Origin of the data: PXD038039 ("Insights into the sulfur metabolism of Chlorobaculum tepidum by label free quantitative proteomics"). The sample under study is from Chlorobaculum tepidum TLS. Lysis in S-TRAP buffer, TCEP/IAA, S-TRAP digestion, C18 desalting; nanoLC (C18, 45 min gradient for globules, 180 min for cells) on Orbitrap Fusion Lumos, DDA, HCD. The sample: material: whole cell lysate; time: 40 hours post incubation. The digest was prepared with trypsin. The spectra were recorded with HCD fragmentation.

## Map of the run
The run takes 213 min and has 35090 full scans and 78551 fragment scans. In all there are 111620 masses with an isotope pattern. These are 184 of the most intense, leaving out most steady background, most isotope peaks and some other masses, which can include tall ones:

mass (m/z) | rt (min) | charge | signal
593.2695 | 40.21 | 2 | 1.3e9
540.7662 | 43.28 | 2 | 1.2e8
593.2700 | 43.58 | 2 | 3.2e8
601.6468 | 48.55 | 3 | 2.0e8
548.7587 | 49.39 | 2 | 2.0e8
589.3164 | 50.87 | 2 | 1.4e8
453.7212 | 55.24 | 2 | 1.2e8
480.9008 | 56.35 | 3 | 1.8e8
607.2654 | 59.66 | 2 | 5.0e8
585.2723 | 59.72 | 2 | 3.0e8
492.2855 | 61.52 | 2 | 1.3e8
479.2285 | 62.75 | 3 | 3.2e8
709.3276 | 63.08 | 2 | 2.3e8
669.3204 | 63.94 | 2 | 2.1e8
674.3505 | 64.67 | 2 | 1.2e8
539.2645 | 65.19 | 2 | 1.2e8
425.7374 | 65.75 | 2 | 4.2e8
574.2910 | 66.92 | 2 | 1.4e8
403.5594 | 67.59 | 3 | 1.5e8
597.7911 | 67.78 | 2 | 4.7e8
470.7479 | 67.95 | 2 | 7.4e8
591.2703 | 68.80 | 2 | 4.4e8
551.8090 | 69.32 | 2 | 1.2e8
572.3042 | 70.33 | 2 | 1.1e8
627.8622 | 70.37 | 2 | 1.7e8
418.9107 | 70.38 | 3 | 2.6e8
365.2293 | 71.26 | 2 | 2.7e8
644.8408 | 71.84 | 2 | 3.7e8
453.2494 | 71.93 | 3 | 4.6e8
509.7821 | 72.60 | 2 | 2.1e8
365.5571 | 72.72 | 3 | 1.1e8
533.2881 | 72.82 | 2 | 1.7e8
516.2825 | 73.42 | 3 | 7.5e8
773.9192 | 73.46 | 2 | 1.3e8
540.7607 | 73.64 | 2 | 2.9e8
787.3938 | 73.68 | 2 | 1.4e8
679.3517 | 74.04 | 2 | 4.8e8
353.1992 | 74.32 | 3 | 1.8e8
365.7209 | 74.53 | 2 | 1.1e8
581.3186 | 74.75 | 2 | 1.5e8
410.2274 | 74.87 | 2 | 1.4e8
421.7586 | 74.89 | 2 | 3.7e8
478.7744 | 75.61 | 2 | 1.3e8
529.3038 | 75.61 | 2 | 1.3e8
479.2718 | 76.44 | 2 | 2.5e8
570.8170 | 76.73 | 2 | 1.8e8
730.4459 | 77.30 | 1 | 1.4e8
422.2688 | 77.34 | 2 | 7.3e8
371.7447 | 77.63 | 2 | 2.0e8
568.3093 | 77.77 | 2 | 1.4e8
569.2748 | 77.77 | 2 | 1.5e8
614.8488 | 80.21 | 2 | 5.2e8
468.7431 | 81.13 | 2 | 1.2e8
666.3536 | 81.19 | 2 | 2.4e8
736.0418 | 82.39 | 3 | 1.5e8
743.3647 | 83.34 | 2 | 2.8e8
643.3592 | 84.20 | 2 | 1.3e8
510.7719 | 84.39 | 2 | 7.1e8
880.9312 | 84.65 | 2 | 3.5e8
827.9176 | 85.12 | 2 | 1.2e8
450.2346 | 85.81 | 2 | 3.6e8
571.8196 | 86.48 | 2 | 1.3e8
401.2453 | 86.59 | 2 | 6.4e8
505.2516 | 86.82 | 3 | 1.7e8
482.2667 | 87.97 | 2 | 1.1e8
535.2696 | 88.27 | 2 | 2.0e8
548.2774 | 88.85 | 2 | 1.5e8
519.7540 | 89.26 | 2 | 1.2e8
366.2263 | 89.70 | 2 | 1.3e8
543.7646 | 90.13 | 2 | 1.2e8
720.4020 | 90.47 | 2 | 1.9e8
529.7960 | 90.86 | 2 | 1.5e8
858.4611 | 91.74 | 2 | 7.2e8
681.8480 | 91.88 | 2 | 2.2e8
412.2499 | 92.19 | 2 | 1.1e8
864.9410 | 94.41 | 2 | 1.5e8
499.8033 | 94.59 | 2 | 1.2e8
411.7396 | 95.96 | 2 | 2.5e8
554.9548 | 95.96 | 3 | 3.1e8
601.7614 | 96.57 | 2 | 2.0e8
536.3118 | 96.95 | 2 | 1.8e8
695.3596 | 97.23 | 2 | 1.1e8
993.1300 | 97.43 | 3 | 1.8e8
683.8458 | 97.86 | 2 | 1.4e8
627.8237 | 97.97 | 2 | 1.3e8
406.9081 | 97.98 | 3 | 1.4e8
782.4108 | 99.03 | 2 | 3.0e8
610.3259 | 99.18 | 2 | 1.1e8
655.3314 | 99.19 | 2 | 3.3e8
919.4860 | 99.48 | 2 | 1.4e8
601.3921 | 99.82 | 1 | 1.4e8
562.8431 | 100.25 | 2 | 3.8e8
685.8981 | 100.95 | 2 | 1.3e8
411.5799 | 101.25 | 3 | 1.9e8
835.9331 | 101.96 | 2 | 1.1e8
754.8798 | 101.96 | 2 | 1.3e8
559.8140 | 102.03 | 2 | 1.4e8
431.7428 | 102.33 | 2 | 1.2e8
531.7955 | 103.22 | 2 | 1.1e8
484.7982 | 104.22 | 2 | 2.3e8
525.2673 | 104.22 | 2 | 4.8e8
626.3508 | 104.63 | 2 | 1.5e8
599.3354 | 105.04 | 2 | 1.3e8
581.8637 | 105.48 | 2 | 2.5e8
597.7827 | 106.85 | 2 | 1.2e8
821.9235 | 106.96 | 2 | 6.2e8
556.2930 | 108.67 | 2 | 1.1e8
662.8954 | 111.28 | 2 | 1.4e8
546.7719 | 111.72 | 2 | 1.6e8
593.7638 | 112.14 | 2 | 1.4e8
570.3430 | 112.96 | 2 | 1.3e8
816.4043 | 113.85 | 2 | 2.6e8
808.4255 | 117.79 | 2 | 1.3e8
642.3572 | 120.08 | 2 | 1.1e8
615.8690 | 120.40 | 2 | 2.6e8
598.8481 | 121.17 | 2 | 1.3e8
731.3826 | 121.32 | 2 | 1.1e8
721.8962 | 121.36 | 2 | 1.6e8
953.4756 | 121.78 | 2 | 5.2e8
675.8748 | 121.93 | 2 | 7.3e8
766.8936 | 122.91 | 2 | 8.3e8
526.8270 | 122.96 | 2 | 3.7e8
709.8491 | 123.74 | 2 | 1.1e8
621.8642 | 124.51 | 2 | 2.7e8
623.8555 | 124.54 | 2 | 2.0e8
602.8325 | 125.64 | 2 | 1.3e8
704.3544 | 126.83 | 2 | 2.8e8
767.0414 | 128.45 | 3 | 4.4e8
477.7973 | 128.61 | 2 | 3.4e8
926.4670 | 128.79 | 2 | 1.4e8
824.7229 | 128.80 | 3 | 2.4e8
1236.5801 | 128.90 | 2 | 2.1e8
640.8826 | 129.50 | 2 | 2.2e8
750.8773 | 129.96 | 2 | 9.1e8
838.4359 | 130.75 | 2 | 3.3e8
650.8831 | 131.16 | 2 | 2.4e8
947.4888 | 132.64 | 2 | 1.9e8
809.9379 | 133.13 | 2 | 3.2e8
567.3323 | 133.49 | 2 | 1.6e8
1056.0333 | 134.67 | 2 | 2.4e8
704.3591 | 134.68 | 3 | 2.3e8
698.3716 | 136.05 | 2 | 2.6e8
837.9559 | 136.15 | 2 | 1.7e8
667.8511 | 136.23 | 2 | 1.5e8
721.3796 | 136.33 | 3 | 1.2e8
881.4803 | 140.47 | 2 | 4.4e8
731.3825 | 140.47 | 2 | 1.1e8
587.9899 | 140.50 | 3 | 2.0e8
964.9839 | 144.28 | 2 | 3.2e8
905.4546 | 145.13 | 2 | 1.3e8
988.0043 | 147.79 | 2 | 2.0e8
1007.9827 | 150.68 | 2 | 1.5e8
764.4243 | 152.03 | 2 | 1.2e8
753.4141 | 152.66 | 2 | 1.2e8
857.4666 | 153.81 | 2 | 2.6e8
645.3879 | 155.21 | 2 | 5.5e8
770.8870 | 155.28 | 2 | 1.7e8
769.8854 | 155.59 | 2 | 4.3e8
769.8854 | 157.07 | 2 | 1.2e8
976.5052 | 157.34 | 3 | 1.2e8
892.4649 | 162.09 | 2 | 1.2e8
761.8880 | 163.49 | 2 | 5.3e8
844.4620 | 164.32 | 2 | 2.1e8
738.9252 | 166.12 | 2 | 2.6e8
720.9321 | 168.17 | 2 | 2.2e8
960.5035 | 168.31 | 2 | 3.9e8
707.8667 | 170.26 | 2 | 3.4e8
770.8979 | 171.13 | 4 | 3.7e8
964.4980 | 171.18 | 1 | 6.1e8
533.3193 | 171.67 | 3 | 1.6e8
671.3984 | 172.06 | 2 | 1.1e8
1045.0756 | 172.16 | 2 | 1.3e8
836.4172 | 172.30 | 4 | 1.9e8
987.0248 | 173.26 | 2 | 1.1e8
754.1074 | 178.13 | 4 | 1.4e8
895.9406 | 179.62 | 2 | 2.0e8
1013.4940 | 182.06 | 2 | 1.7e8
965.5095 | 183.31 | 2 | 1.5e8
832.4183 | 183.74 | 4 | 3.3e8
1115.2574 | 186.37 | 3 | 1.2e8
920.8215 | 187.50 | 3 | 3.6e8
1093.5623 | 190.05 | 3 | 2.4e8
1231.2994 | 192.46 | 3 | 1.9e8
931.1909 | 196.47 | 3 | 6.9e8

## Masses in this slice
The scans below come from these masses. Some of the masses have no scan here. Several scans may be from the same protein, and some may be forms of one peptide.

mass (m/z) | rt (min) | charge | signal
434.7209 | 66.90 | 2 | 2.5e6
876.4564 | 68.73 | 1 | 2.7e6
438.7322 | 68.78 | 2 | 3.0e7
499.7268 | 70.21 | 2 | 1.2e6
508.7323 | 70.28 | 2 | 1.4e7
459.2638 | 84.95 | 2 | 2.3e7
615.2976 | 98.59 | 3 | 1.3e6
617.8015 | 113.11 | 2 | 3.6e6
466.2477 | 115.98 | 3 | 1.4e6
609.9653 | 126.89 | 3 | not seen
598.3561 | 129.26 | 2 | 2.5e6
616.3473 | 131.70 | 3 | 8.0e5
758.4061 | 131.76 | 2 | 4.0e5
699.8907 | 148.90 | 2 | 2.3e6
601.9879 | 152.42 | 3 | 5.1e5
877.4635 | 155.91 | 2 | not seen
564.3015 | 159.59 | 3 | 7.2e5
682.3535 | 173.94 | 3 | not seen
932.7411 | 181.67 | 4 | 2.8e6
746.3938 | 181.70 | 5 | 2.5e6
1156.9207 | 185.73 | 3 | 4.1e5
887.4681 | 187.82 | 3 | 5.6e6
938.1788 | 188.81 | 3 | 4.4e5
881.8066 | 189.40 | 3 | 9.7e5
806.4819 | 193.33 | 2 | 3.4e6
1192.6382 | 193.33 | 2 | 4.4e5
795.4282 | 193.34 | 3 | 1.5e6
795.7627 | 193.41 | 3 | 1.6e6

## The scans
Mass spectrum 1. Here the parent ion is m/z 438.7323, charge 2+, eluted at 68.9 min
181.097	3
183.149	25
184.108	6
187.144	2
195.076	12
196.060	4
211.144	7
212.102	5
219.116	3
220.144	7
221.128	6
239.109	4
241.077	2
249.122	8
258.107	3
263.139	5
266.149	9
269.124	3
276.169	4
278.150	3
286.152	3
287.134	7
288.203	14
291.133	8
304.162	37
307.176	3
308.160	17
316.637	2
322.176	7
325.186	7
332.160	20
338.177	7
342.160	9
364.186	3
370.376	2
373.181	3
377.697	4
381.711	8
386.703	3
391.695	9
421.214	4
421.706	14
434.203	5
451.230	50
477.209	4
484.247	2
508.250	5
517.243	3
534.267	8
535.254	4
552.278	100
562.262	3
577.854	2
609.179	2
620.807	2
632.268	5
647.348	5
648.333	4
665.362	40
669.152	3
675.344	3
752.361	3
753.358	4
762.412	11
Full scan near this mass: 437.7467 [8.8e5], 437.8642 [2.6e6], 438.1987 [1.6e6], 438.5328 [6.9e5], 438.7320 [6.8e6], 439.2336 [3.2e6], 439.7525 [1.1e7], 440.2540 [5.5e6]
Leading candidate: NPITFER
Match probability: 0.99
Peak assignments:
mz,ion
183.15,internal PI-CO
184.11,a2
195.08,b2-NH3
211.14,internal PI
212.10,b2
221.13,internal TF-CO
249.12,internal TF
286.15,y2-H2O
287.13,y2-NH3
304.16,y2
307.18,b3-H2O
308.16,b3-NH3
325.19,b3
381.71,y6²⁺
434.20,y3-NH3
451.23,y3
534.27,y4-H2O
535.25,y4-NH3
552.28,y4
647.35,y5-H2O
648.33,y5-NH3
665.36,y5
762.41,y6

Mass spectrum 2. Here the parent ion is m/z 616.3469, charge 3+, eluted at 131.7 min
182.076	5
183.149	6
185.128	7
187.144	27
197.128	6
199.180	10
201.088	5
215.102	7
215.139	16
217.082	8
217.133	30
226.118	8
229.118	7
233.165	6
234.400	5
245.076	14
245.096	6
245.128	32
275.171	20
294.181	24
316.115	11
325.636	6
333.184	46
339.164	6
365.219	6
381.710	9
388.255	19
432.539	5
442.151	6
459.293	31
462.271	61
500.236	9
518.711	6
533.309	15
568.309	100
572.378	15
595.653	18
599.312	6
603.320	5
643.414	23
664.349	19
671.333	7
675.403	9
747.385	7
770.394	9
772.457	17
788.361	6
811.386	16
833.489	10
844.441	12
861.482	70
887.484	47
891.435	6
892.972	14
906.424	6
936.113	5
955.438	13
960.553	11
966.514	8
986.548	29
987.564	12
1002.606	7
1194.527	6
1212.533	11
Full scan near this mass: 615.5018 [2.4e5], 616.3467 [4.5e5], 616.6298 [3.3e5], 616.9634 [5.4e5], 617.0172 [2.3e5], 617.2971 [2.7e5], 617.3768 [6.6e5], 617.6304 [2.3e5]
Leading candidate: KPQDVPPVVDEAIAIGAK
Match probability: 0.99
Peak assignments:
mz,ion
185.13,internal AI
197.13,internal VP
201.09,internal EA
215.10,internal DV
217.08,internal DE-CO
226.12,b4-H2O²⁺
245.08,internal DE
275.17,y3
294.18,internal VPP
316.12,internal DEA
333.18,b6²⁺
381.71,b7²⁺
388.26,y4
459.29,y5
568.31,b5
572.38,y6
643.41,y7
772.46,y8
833.49,a8
861.48,b8
887.48,y9
960.55,b9
986.55,y10

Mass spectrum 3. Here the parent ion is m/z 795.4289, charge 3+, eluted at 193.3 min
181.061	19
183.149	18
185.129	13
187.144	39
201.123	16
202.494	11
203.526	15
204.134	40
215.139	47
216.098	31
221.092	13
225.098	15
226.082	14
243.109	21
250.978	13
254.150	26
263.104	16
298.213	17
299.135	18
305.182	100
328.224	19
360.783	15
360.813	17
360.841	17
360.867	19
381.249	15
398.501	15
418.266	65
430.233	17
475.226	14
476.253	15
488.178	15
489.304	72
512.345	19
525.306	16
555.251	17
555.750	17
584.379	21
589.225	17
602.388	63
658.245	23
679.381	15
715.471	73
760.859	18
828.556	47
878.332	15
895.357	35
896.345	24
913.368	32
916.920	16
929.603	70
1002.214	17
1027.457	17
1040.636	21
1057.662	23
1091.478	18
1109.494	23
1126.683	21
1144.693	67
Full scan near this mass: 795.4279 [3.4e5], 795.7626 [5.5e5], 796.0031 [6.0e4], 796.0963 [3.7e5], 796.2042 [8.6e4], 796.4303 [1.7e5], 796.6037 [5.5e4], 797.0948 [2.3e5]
Leading candidate: QNFDTSYGLTLSQTLLLALTGK
Match probability: 0.99
Peak assignments:
mz,ion
185.13,internal LA
187.14,internal LT-CO
201.12,y4-NH3²⁺
204.13,y2
215.14,internal LT
216.10,internal SQ
221.09,internal YG
225.10,b2-H2O
226.08,b2-NH3
243.11,b2
263.10,internal FD
298.21,internal LLA
305.18,y3
328.22,internal LTL
418.27,y4
488.18,b4-NH3
489.30,y5
584.38,y6-H2O
589.23,b5-NH3
602.39,y6
715.47,y7
828.56,y8
895.36,b8-H2O
896.35,b8-NH3
913.37,b8
929.60,y9
1040.64,y10-NH3
1057.66,y10
1109.49,b10-H2O
1126.68,y11-H2O
1144.69,y11

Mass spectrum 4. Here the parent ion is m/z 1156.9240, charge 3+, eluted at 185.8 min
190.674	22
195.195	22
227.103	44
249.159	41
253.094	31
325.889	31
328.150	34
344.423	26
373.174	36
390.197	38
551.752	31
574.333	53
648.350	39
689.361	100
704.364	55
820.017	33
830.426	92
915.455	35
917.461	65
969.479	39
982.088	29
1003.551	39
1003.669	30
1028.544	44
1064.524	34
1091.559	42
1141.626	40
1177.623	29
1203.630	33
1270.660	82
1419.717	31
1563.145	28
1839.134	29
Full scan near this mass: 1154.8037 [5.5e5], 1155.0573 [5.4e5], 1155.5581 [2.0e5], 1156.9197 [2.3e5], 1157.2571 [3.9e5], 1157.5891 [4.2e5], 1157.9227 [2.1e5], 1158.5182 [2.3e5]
Leading candidate: [Glu->pyro-Glu]-ELVIHDPEILEHISAEEINQLFSPETIQDK
Match probability: 0.35
Peak assignments:
mz,ion
227.10,internal PE
253.09,internal HD
328.15,internal PET
373.17,y3-NH3
390.20,y3
574.33,b5
689.36,b6
704.36,b12²⁺
830.43,y7
915.46,b8
917.46,y8
1028.54,b9
1064.52,y9
1141.63,b10
1177.62,y10
1270.66,b11
1419.72,y12

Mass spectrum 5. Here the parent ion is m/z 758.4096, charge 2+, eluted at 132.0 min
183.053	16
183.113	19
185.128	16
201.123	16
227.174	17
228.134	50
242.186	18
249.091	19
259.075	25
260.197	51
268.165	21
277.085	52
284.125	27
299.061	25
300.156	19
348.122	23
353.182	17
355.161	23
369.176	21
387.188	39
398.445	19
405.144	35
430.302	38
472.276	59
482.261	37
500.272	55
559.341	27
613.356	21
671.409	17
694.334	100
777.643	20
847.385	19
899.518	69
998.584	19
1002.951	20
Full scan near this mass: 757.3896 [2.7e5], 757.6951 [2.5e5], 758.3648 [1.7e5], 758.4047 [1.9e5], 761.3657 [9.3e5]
Leading candidate: M[Oxidation]EAGIVPADALATIK
Match probability: 0.90
Peak assignments:
mz,ion
242.19,y2-H2O
249.09,a2
259.08,b2-H2O
260.20,y2
268.17,internal VPA
277.09,b2
284.13,b3-CH4SO
300.16,internal DAL
348.12,b3
355.16,internal PADA
405.14,b4
899.52,y9
998.58,y10

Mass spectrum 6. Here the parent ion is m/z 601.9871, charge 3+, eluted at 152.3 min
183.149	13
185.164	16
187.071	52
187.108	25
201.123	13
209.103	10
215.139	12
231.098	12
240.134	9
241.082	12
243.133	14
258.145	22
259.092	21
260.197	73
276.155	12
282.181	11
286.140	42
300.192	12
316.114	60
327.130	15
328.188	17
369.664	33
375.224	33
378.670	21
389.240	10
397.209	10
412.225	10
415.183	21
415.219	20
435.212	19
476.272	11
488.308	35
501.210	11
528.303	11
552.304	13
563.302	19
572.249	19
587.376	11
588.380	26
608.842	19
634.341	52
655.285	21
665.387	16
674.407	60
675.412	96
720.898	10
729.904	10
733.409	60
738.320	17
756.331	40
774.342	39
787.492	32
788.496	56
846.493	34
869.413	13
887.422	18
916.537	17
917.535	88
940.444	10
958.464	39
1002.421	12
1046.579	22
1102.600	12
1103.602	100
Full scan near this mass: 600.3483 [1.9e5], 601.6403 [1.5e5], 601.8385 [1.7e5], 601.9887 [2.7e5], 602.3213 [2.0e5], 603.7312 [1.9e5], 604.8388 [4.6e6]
Leading candidate: HAEYATTLAIVASSIEK
Match probability: 0.99
Peak assignments:
mz,ion
209.10,b2
258.15,y2-H2O
276.16,y2
378.67,b7-H2O²⁺
389.24,y3
435.21,b8-H2O²⁺
476.27,y4
501.21,b4
563.30,y5
572.25,b5
634.34,y6
655.29,b6-H2O
733.41,y7
756.33,b7-H2O
774.34,b7
846.49,y8
869.41,b8-H2O
887.42,b8
917.54,y9
958.46,b9

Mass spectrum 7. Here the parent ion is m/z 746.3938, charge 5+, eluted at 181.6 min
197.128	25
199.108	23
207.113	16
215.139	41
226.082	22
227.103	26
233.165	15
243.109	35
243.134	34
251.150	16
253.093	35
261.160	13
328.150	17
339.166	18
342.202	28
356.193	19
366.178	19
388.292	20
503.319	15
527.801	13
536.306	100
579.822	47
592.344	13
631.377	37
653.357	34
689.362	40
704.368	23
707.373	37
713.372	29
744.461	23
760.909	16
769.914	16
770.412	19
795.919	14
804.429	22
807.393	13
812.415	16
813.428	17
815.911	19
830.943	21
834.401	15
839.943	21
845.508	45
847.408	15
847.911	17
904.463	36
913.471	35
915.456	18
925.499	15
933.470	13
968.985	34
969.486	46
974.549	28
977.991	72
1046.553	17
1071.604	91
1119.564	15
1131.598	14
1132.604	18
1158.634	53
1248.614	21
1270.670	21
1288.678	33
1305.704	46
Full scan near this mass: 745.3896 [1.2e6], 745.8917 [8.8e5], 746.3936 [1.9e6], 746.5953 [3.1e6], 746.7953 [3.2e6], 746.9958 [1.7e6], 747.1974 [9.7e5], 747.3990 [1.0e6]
Leading candidate: ELVIHDPEILEHISAEEINQLFSPETIQDKLK
Match probability: 0.99
Peak assignments:
mz,ion
199.11,internal PE-CO
215.14,a2
227.10,internal PE
233.17,internal LF-CO
243.11,internal NQ
243.13,b2
251.15,internal IH
253.09,internal HD
261.16,internal LF
328.15,internal PET
342.20,b3
356.19,internal INQ
366.18,internal IHD
388.29,y3
503.32,y4
536.31,y9²⁺
579.82,y10²⁺
592.34,b5
631.38,y5
653.36,y11²⁺
689.36,b6-H2O
704.37,b12-H2O²⁺
707.37,b6
713.37,b12²⁺
744.46,y6
760.91,b13-H2O²⁺
769.91,b13²⁺
770.41,b13²⁺ iso1
804.43,b7
813.43,b14²⁺
830.94,y14²⁺
839.94,b15-H2O²⁺
845.51,y7
904.46,b16-H2O²⁺
913.47,b16²⁺
915.46,b8-H2O
933.47,b8
968.99,b17-H2O²⁺
969.49,b17-H2O²⁺ iso1
974.55,y8
977.99,b17²⁺
1046.55,b9
1071.60,y9
1158.63,y10
1270.67,b11-H2O
1288.68,b11
1305.70,y11

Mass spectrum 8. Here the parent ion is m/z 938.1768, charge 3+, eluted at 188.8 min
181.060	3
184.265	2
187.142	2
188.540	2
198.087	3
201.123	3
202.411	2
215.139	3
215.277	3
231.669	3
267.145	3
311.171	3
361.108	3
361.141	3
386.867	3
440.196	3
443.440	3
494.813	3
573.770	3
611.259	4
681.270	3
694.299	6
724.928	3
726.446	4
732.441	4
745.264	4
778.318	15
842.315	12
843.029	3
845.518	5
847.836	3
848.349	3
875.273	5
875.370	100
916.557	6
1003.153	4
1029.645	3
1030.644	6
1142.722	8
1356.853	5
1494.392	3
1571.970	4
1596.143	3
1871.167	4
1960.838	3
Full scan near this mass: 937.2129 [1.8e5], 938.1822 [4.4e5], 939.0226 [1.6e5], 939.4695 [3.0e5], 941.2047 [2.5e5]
Leading candidate: QN[Deamidated]FDTSYGLTLSQTLLLALTGKGLTR
Match probability: 0.45
Competing matches: QNFDTSYGLTLSQTLLLALTGKGLTR picked at isotope +1, 0.30; Q[Deamidated]NFDTSYGLTLSQTLLLALTGKGLTR, 0.10
Deamidation and a 13C precursor both add about 1 Da.
Peak assignments for the leading candidate:
mz,ion
732.44,y7
843.03,y16²⁺
845.52,y8
916.56,y9
1029.65,y10
1142.72,y11
1356.85,y13
1571.97,y15

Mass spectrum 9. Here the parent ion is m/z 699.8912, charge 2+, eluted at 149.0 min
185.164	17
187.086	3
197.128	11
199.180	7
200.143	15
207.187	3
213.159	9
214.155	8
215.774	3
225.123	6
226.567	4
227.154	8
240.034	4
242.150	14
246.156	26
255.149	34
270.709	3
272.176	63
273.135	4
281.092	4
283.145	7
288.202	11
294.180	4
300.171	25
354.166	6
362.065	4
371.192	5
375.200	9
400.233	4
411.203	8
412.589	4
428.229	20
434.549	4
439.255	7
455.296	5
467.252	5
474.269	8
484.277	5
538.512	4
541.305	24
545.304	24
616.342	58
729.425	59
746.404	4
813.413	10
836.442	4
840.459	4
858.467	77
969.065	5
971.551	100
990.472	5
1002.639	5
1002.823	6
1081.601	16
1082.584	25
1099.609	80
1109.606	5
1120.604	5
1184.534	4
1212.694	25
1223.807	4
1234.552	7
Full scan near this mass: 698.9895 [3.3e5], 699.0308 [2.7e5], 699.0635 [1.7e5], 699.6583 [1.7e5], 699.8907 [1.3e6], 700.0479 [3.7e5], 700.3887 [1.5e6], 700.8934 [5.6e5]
Leading candidate: WLQLEIAAVEAR
Match probability: 0.99
Peak assignments:
mz,ion
214.16,internal LQ-CO
242.15,internal LQ
246.16,y2
272.18,a2
300.17,b2
371.19,internal QLE
375.20,y3
400.23,a3
411.20,b3-NH3
428.23,b3
474.27,y4
484.28,internal LQLE
545.30,y5
616.34,y6
729.43,y7
840.46,y8-H2O
858.47,y8
971.55,y9
1081.60,y10-H2O
1082.58,y10-NH3
1099.61,y10
1212.69,y11

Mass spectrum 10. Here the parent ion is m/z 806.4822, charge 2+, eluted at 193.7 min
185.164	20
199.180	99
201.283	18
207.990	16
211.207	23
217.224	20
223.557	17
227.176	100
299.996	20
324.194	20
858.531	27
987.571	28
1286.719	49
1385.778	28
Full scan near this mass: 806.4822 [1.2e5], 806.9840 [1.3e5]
Leading candidate: IIVADIESLIEVLGK
Match probability: 0.90
Peak assignments:
mz,ion
199.18,a2
227.18,b2
858.53,y8
987.57,y9
1286.72,y12
1385.78,y13

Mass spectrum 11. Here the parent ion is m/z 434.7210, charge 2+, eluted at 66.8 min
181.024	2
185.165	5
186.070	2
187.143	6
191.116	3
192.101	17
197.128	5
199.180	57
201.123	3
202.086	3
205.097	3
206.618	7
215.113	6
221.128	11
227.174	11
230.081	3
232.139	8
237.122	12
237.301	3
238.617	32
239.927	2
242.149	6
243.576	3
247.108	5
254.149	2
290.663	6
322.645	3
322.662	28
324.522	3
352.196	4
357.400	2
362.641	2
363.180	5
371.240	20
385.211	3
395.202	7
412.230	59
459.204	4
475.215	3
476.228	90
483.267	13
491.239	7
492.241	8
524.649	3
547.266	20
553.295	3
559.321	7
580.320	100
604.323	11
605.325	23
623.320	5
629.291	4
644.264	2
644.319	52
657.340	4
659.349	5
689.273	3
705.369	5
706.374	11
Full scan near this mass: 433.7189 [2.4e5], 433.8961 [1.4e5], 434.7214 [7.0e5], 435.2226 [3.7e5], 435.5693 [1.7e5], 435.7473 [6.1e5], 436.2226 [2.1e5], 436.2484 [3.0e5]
Leading candidate: YTLQMGR
Match probability: 0.90
Peak assignments:
mz,ion
215.11,y2-NH3
232.14,y2
237.12,a2
247.11,b2-H2O
363.18,y3
491.24,y4
604.32,y5
705.37,y6

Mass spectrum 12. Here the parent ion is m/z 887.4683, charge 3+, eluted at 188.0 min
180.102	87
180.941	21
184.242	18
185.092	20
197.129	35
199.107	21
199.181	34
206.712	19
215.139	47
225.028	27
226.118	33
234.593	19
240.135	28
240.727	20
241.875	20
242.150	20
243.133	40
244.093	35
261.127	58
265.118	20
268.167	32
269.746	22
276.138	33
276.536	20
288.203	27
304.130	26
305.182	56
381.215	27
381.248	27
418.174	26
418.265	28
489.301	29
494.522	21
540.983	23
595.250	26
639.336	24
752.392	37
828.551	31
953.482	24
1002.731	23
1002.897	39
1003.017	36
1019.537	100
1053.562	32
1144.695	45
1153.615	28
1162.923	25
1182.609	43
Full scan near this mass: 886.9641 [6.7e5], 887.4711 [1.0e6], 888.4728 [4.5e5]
Compared with scan 3, the neutral mass is about 276.12 Da heavier. Recurring here: scan 3's y3, y4, y5, y8 and y11.
Leading candidate: M[Oxidation]KQN[Deamidated]FDTSYGLTLSQTLLLALTGK
Match probability: 0.60
Competing matches: M[Oxidation]KQ[Deamidated]NFDTSYGLTLSQTLLLALTGK, 0.20; M[Oxidation]KQNFDTSYGLTLSQTLLLALTGK picked at isotope +1, 0.05
Deamidation and a 13C precursor both add about 1 Da.
Peak assignments for the leading candidate:
mz,ion
276.14,b2
305.18,y3
418.27,y4
489.30,y5
595.25,b10²⁺
828.55,y8
1144.70,y11

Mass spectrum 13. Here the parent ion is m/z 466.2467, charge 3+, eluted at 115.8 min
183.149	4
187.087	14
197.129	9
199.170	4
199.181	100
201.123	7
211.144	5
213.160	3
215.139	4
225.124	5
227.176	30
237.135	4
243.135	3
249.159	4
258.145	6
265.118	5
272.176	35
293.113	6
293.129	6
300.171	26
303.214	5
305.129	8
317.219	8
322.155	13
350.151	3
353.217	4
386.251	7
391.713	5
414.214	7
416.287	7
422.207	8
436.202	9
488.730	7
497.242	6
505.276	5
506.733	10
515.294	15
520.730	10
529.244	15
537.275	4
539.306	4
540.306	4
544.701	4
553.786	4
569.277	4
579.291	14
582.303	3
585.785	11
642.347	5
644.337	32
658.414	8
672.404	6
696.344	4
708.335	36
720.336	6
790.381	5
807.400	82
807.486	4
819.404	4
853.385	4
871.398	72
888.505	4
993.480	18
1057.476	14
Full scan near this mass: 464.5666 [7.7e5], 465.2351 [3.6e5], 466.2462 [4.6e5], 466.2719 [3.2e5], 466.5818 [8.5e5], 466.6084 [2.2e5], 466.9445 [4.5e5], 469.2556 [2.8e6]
Leading candidate: LLLWYEEM[Oxidation]KR
Match probability: 0.99
Peak assignments:
mz,ion
199.18,a2
227.18,b2
265.12,internal YE-CO
272.18,internal LW-CO
293.11,internal YE
300.17,internal LW
303.21,y2
322.16,internal WY-CO
350.15,internal WY
386.25,y3-CH4SO
436.20,y6²⁺
497.24,y7-CH4SO²⁺
515.29,y4-CH4SO
520.73,y7-NH3²⁺
529.24,y7²⁺
553.79,y8-CH4SO²⁺
579.29,y4
585.79,y8²⁺
644.34,y5-CH4SO
708.34,y5
807.40,y6-CH4SO
853.39,y6-H2O
871.40,y6
993.48,y7-CH4SO
1057.48,y7

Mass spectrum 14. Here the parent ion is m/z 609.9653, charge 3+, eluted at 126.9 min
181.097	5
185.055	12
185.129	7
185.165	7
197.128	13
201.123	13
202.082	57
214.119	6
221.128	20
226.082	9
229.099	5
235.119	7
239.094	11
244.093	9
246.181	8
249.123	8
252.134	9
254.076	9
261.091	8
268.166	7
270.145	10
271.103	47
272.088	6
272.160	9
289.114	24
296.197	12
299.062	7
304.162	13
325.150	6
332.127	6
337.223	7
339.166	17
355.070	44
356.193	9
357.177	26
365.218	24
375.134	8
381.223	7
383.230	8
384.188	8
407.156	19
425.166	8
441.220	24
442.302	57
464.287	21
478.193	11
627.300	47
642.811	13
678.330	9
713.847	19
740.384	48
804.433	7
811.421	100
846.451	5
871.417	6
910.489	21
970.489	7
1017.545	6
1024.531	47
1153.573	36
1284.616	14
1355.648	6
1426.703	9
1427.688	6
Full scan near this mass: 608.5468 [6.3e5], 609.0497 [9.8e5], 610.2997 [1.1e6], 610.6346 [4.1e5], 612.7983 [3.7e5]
Leading candidate: SNSIAAMENVALWHER
Match probability: 0.99
Peak assignments:
mz,ion
185.06,b2-NH3
185.13,internal IA
201.12,internal SI
202.08,b2
214.12,internal NV
226.08,internal EN-H2O
244.09,internal EN
261.09,internal ME
271.10,b3-H2O
272.09,b3-NH3
272.16,internal SIA
289.11,b3
304.16,y2
332.13,internal AME
375.13,internal MEN
384.19,b4-H2O
441.22,y3
627.30,y4
642.81,y10²⁺
678.33,y11²⁺
713.85,y12²⁺
740.38,y5
811.42,y6
910.49,y7
1024.53,y8
1153.57,y9
1284.62,y10
1355.65,y11

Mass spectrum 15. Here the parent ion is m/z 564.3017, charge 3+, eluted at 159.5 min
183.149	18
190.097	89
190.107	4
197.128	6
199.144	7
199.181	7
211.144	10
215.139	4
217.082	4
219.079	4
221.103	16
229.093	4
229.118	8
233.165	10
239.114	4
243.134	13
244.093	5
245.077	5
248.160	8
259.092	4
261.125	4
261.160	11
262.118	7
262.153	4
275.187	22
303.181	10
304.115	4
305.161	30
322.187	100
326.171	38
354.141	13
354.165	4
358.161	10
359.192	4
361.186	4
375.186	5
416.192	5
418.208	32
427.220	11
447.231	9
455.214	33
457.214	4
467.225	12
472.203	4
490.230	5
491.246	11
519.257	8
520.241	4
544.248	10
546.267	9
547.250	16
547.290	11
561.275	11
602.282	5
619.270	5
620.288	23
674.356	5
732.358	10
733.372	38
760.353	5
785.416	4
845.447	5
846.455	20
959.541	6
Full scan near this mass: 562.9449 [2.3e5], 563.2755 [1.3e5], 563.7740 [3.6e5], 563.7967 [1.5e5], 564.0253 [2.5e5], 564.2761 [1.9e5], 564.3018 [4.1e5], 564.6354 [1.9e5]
Leading candidate: FNVEEILIIENETK
Match probability: 0.99
Peak assignments:
mz,ion
248.16,y2
262.12,b2
359.19,y3-H2O
361.19,b3
490.23,b4
491.25,y4
602.28,y5-H2O
619.27,b5
620.29,y5
732.36,b6
733.37,y6
845.45,b7
846.46,y7
959.54,y8

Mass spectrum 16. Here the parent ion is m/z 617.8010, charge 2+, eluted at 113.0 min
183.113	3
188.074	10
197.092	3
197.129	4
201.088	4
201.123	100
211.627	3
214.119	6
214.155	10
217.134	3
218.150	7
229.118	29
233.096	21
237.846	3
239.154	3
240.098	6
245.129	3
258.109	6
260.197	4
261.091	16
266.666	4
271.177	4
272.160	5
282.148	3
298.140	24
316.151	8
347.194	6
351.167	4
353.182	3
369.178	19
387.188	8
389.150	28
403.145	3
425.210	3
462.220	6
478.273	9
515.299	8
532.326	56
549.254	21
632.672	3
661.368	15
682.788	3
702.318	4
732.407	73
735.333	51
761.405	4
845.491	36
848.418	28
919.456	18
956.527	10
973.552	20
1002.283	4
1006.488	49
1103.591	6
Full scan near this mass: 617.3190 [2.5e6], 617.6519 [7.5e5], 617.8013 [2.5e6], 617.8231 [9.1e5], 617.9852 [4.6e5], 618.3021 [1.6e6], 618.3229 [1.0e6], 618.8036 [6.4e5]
Leading candidate: DISAIWSDEAK
Match probability: 0.99
Peak assignments:
mz,ion
201.09,internal EA
201.12,a2
218.15,y2
229.12,b2
272.16,internal ISA
298.14,b3-H2O
316.15,b3
347.19,y3
369.18,b4-H2O
387.19,b4
403.15,internal SDEA
462.22,y4
549.25,y5
735.33,y6
848.42,y7
919.46,y8
1006.49,y9
Another precursor seems to contribute: MEQIAEPFIR, charge 2, m/z 617.32; its peaks: b2 261.09, b3 389.15, y4 532.33, y5 661.37, b6 702.32, y6 732.41, y7 845.49, y8 973.55

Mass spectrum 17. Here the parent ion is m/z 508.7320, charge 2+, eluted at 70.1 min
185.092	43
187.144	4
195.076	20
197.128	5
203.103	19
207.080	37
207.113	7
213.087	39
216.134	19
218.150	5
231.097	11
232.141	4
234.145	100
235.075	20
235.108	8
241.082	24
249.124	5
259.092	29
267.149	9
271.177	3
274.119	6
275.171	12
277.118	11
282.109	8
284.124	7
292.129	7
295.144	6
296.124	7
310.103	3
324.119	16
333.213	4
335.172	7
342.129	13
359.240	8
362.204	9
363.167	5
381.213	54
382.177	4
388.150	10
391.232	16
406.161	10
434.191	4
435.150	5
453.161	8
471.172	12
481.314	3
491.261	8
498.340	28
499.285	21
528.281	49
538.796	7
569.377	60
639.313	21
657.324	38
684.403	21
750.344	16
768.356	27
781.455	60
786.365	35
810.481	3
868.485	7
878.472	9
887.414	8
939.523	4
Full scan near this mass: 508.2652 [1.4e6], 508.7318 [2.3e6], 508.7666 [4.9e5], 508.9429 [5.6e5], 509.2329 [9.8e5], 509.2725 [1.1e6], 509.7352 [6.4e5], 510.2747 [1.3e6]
Leading candidate: ETEEFFSK
Match probability: 0.99
Peak assignments:
mz,ion
203.10,a2
207.11,internal FS-CO
213.09,b2-H2O
216.13,y2-H2O
231.10,b2
234.15,y2
235.11,internal FS
241.08,internal EE-H2O
249.12,internal EF-CO
259.09,internal EE
267.15,internal FF-CO
277.12,internal EF
295.14,internal FF
342.13,b3-H2O
381.21,y3
382.18,internal FFS
388.15,internal EEF-H2O
406.16,internal EEF
471.17,b4-H2O
528.28,y4
639.31,y5-H2O
657.32,y5
768.36,y6-H2O
786.37,y6
887.41,y7
Another precursor seems to contribute: M[Oxidation]SPDAPIIR, charge 2, m/z 508.27; its peaks: b2 235.08, y4 498.34, y5 569.38, y6 684.40, y7 781.46, y8 868.49

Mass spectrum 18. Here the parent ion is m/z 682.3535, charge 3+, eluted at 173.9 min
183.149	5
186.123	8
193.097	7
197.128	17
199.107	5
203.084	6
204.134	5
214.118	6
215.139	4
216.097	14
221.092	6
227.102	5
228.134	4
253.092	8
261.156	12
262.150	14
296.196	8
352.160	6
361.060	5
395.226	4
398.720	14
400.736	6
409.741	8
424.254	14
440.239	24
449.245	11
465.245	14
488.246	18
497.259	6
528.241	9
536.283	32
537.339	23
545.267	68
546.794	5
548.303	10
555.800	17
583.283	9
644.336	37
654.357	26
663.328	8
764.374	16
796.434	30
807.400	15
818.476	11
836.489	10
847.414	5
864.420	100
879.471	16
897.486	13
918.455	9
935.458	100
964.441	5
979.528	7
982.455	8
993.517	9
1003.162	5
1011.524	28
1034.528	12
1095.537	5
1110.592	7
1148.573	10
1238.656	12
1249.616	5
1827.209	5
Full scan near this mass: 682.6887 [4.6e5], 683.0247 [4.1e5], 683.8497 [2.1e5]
Leading candidate: HDVIAFLTNVAGYVGPESR
Match probability: 0.99
Peak assignments:
mz,ion
186.12,internal NV-CO
193.10,internal GY-CO
197.13,internal LT-H2O
199.11,internal PE-CO
214.12,internal NV
215.14,internal LT
216.10,internal TN
221.09,internal GY
227.10,internal PE
228.13,internal VAG
253.09,b2
262.15,y2
352.16,b3
398.72,b7²⁺
440.24,b8-H2O²⁺
449.25,b8²⁺
465.25,b4
488.25,y4
497.26,b9-H2O²⁺
528.24,y5-NH3
536.28,b5
545.27,y5
546.79,b10-H2O²⁺
555.80,b10²⁺
644.34,y6
796.43,b7
807.40,y7
864.42,y8
879.47,b8-H2O
897.49,b8
935.46,y9
993.52,b9-H2O
1011.52,b9
1034.53,y10
1110.59,b10
1148.57,y11
1238.66,b12
1249.62,y12

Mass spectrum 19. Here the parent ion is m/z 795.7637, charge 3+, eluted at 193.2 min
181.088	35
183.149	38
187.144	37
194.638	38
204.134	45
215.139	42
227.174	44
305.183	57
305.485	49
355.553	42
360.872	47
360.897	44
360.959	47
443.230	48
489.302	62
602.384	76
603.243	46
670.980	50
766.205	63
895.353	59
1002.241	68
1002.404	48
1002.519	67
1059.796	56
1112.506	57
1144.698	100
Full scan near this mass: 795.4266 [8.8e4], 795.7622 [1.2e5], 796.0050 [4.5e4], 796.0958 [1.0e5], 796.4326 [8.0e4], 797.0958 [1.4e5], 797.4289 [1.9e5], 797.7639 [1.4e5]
Leading candidate: QNFDTSYGLTLSQTLLLALTGK picked at isotope +1
Match probability: 0.60
Peak assignments:
mz,ion
204.13,y2
305.18,y3
489.30,y5
602.38,y6
895.35,b8-H2O
1144.70,y11

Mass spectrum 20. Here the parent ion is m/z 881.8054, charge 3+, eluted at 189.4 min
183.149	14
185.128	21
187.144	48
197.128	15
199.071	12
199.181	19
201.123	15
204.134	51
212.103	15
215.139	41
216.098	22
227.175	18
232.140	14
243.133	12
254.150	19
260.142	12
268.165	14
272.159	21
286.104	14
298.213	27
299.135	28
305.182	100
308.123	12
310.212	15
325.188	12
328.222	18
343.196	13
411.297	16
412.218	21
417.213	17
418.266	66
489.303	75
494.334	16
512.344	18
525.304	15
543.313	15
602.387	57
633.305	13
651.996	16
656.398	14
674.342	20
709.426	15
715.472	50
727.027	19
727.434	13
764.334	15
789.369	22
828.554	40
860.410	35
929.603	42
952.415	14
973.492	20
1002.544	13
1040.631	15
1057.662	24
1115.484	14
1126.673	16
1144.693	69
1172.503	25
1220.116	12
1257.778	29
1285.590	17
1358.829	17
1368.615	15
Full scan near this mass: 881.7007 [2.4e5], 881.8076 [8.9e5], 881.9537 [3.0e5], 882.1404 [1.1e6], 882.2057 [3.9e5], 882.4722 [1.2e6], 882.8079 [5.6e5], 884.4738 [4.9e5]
Relative to scan 3, this peptide measures about 259.13 Da heavier. Shared peaks include that scan's y4, y5, y6, y7, y8, y9, y10 and y11. Moved by the same mass: that scan's b8 to 1172.50 (b10 here).
Leading candidate: MKQNFDTSYGLTLSQTLLLALTGK
Match probability: 0.99
Peak assignments:
mz,ion
185.13,internal LA
187.14,internal LT-CO
197.13,internal LT-H2O
199.18,internal LL-CO
201.12,y4-NH3²⁺
204.13,y2
215.14,internal LT
216.10,internal SQ
227.18,internal LL
254.15,internal GLT-H2O
260.14,b2
272.16,internal GLT
298.21,internal LLA
305.18,y3
308.12,internal SYG
310.21,internal LTL-H2O
325.19,internal QTL-H2O
328.22,internal LTL
343.20,internal QTL
411.30,internal LLLA
418.27,y4
489.30,y5
602.39,y6
715.47,y7
764.33,b6
828.55,y8
929.60,y9
952.42,b8
1040.63,y10-NH3
1057.66,y10
1115.48,b9
1126.67,y11-H2O
1144.69,y11
1172.50,b10
1257.78,y12
1285.59,b11
1358.83,y13
1368.62,b12-H2O

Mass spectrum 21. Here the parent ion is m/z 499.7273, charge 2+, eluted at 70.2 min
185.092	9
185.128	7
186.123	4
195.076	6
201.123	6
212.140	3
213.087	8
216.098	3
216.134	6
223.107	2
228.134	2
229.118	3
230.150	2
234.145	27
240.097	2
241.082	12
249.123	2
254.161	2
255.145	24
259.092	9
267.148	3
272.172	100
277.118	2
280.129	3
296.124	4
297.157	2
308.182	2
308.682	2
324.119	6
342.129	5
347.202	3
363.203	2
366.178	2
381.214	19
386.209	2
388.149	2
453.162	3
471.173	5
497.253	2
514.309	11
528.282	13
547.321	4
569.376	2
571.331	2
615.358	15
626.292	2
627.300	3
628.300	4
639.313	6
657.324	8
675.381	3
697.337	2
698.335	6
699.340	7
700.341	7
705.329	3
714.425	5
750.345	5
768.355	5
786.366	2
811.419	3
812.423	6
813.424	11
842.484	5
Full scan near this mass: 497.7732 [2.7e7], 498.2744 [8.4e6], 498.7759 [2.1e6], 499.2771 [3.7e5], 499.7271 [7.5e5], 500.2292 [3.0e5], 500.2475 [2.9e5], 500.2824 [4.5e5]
Against scan 17, this peptide measures about 18.01 Da lighter. The peaks in common include scan 17's y2, y3, y4, y5 and y6. Shifted by that mass: scan 17's b2 to 213.09.
Leading candidate: [Glu->pyro-Glu]-ETEEFFSK
Match probability: 0.75
Peak assignments:
mz,ion
185.09,a2
195.08,b2-H2O
213.09,b2
216.13,y2-H2O
234.15,y2
324.12,b3-H2O
342.13,b3
363.20,y3-H2O
381.21,y3
453.16,b4-H2O
471.17,b4
528.28,y4
639.31,y5-H2O
657.32,y5
768.36,y6-H2O
786.37,y6

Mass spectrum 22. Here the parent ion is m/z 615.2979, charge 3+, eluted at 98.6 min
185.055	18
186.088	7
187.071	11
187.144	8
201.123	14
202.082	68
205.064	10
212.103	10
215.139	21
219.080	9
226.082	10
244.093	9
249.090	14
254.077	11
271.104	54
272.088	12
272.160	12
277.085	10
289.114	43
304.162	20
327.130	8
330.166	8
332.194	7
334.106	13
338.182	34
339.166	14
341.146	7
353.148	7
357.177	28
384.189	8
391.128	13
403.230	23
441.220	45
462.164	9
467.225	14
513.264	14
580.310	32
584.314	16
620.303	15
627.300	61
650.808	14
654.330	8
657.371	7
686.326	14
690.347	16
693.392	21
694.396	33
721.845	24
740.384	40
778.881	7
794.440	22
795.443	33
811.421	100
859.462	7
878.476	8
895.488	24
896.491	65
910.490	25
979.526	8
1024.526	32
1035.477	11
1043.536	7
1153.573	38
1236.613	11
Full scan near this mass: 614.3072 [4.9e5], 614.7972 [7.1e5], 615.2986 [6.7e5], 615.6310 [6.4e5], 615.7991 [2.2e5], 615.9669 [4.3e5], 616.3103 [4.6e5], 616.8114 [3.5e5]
Against scan 14, this peptide measures about 16.00 Da heavier. Shared peaks include that scan's y2, y3, y4, y5, y6, y7, y8 and y9. Shifted by that mass, divided by the ion's charge: that scan's y10²⁺ to 650.81, y11²⁺ to 686.33, y12²⁺ to 721.85.
Leading candidate: SNSIAAM[Oxidation]ENVALWHER
Match probability: 0.99
Peak assignments:
mz,ion
185.06,b2-NH3
201.12,internal SI
202.08,b2
219.08,internal AM[Oxidation]
226.08,internal EN-H2O
244.09,internal EN
249.09,internal M[Oxidation]E-CO
271.10,b3-H2O
272.09,b3-NH3
272.16,internal SIA
277.09,internal M[Oxidation]E
289.11,b3
304.16,y2
384.19,b4-H2O
391.13,internal M[Oxidation]EN
441.22,y3
462.16,internal AM[Oxidation]EN
627.30,y4
650.81,y10²⁺
654.33,y11-CH4SO²⁺
686.33,y11²⁺
721.85,y12²⁺
740.38,y5
811.42,y6
910.49,y7
1024.53,y8
1153.57,y9
1236.61,y10-CH4SO
Another precursor seems to contribute: DAM[Oxidation]TTLLEYR, charge 2, m/z 614.80; its peaks: b2 187.07, b3 334.11, y2 338.18, y3 467.23, y4 580.31, y5 693.39, y6 794.44, y7 895.49

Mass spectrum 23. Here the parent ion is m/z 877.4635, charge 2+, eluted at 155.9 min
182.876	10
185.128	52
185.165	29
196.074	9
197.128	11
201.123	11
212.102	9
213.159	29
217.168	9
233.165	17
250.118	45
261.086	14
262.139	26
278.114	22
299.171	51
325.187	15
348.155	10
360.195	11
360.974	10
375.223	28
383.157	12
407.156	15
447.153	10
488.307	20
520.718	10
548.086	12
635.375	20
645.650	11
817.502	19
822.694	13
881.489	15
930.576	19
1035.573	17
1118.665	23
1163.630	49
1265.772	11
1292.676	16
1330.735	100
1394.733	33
Leading candidate: VIM[Oxidation]PDSTIALVYM[Oxidation]LR
Match probability: 0.60
Peak assignments:
mz,ion
185.17,a2
213.16,b2
360.20,b3
881.49,y7
930.58,y8-CH4SO
1330.74,y12-CH4SO
1394.73,y12
Another precursor seems to contribute: AINYEGAGTIEFLLDK, charge 2, m/z 877.45; its peaks: b2 185.13, y2 262.14, b3 299.17, y3 375.22, y4 488.31, y5 635.38, y9 1035.57, y11 1163.63, y12 1292.68

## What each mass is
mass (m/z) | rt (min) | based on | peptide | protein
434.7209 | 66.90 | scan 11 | YTLQMGR | purB
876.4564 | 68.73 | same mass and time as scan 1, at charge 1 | NPITFER | purB
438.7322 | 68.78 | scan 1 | NPITFER | purB
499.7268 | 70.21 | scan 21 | [Glu->pyro-Glu]-ETEEFFSK (uncertain) | purB, if the peptide is right
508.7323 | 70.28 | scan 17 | ETEEFFSK | purB
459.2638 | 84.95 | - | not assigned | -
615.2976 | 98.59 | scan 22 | SNSIAAM[Oxidation]ENVALWHER | purB
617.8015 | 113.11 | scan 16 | DISAIWSDEAK | purB
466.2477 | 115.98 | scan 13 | LLLWYEEM[Oxidation]KR | purB
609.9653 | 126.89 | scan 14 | SNSIAAMENVALWHER | purB
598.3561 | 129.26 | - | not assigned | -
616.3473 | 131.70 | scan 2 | KPQDVPPVVDEAIAIGAK | CoA-binding domain-containing protein (Q8KCR9)
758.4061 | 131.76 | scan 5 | M[Oxidation]EAGIVPADALATIK | purB
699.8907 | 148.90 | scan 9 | WLQLEIAAVEAR | purB
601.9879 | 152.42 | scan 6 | HAEYATTLAIVASSIEK | purB
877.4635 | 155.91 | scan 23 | VIM[Oxidation]PDSTIALVYM[Oxidation]LR (uncertain) | purB, if the peptide is right
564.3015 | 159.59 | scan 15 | FNVEEILIIENETK | purB
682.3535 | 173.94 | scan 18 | HDVIAFLTNVAGYVGPESR | purB
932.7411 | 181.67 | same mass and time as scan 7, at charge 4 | ELVIHDPEILEHISAEEINQLFSPETIQDKLK | purB
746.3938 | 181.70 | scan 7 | ELVIHDPEILEHISAEEINQLFSPETIQDKLK | purB
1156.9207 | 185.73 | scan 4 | [Glu->pyro-Glu]-ELVIHDPEILEHISAEEINQLFSPETIQDK (only a guess) | purB, if the peptide is right
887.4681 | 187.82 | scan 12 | M[Oxidation]KQN[Deamidated]FDTSYGLTLSQTLLLALTGK (uncertain) | purB
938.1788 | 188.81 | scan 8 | QN[Deamidated]FDTSYGLTLSQTLLLALTGKGLTR (uncertain) | purB
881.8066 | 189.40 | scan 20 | MKQNFDTSYGLTLSQTLLLALTGK | purB
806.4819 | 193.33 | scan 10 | IIVADIESLIEVLGK | purB
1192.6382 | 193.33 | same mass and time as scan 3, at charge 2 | QNFDTSYGLTLSQTLLLALTGK | purB
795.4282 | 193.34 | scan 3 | QNFDTSYGLTLSQTLLLALTGK | purB
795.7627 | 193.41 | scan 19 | QNFDTSYGLTLSQTLLLALTGK picked at isotope +1 (uncertain) | purB, if the peptide is right

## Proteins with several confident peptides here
- Scans 1, 3, 5, 6, 7, 8, 9, 10, 11, 12, 13, 14, 15, 16, 17, 18, 20 and 22: 16 peptides of Adenylosuccinate lyase (purB, Q8KDQ6). These scans cover residues 9-19, 23-49, 54-86, 112-126, 133-139, 154-163, 219-235, 250-257, 270-276, 286-301, 341-368 and 391-422 of its 434 residues. Scans 4, 19, 21 and 23 may belong here too.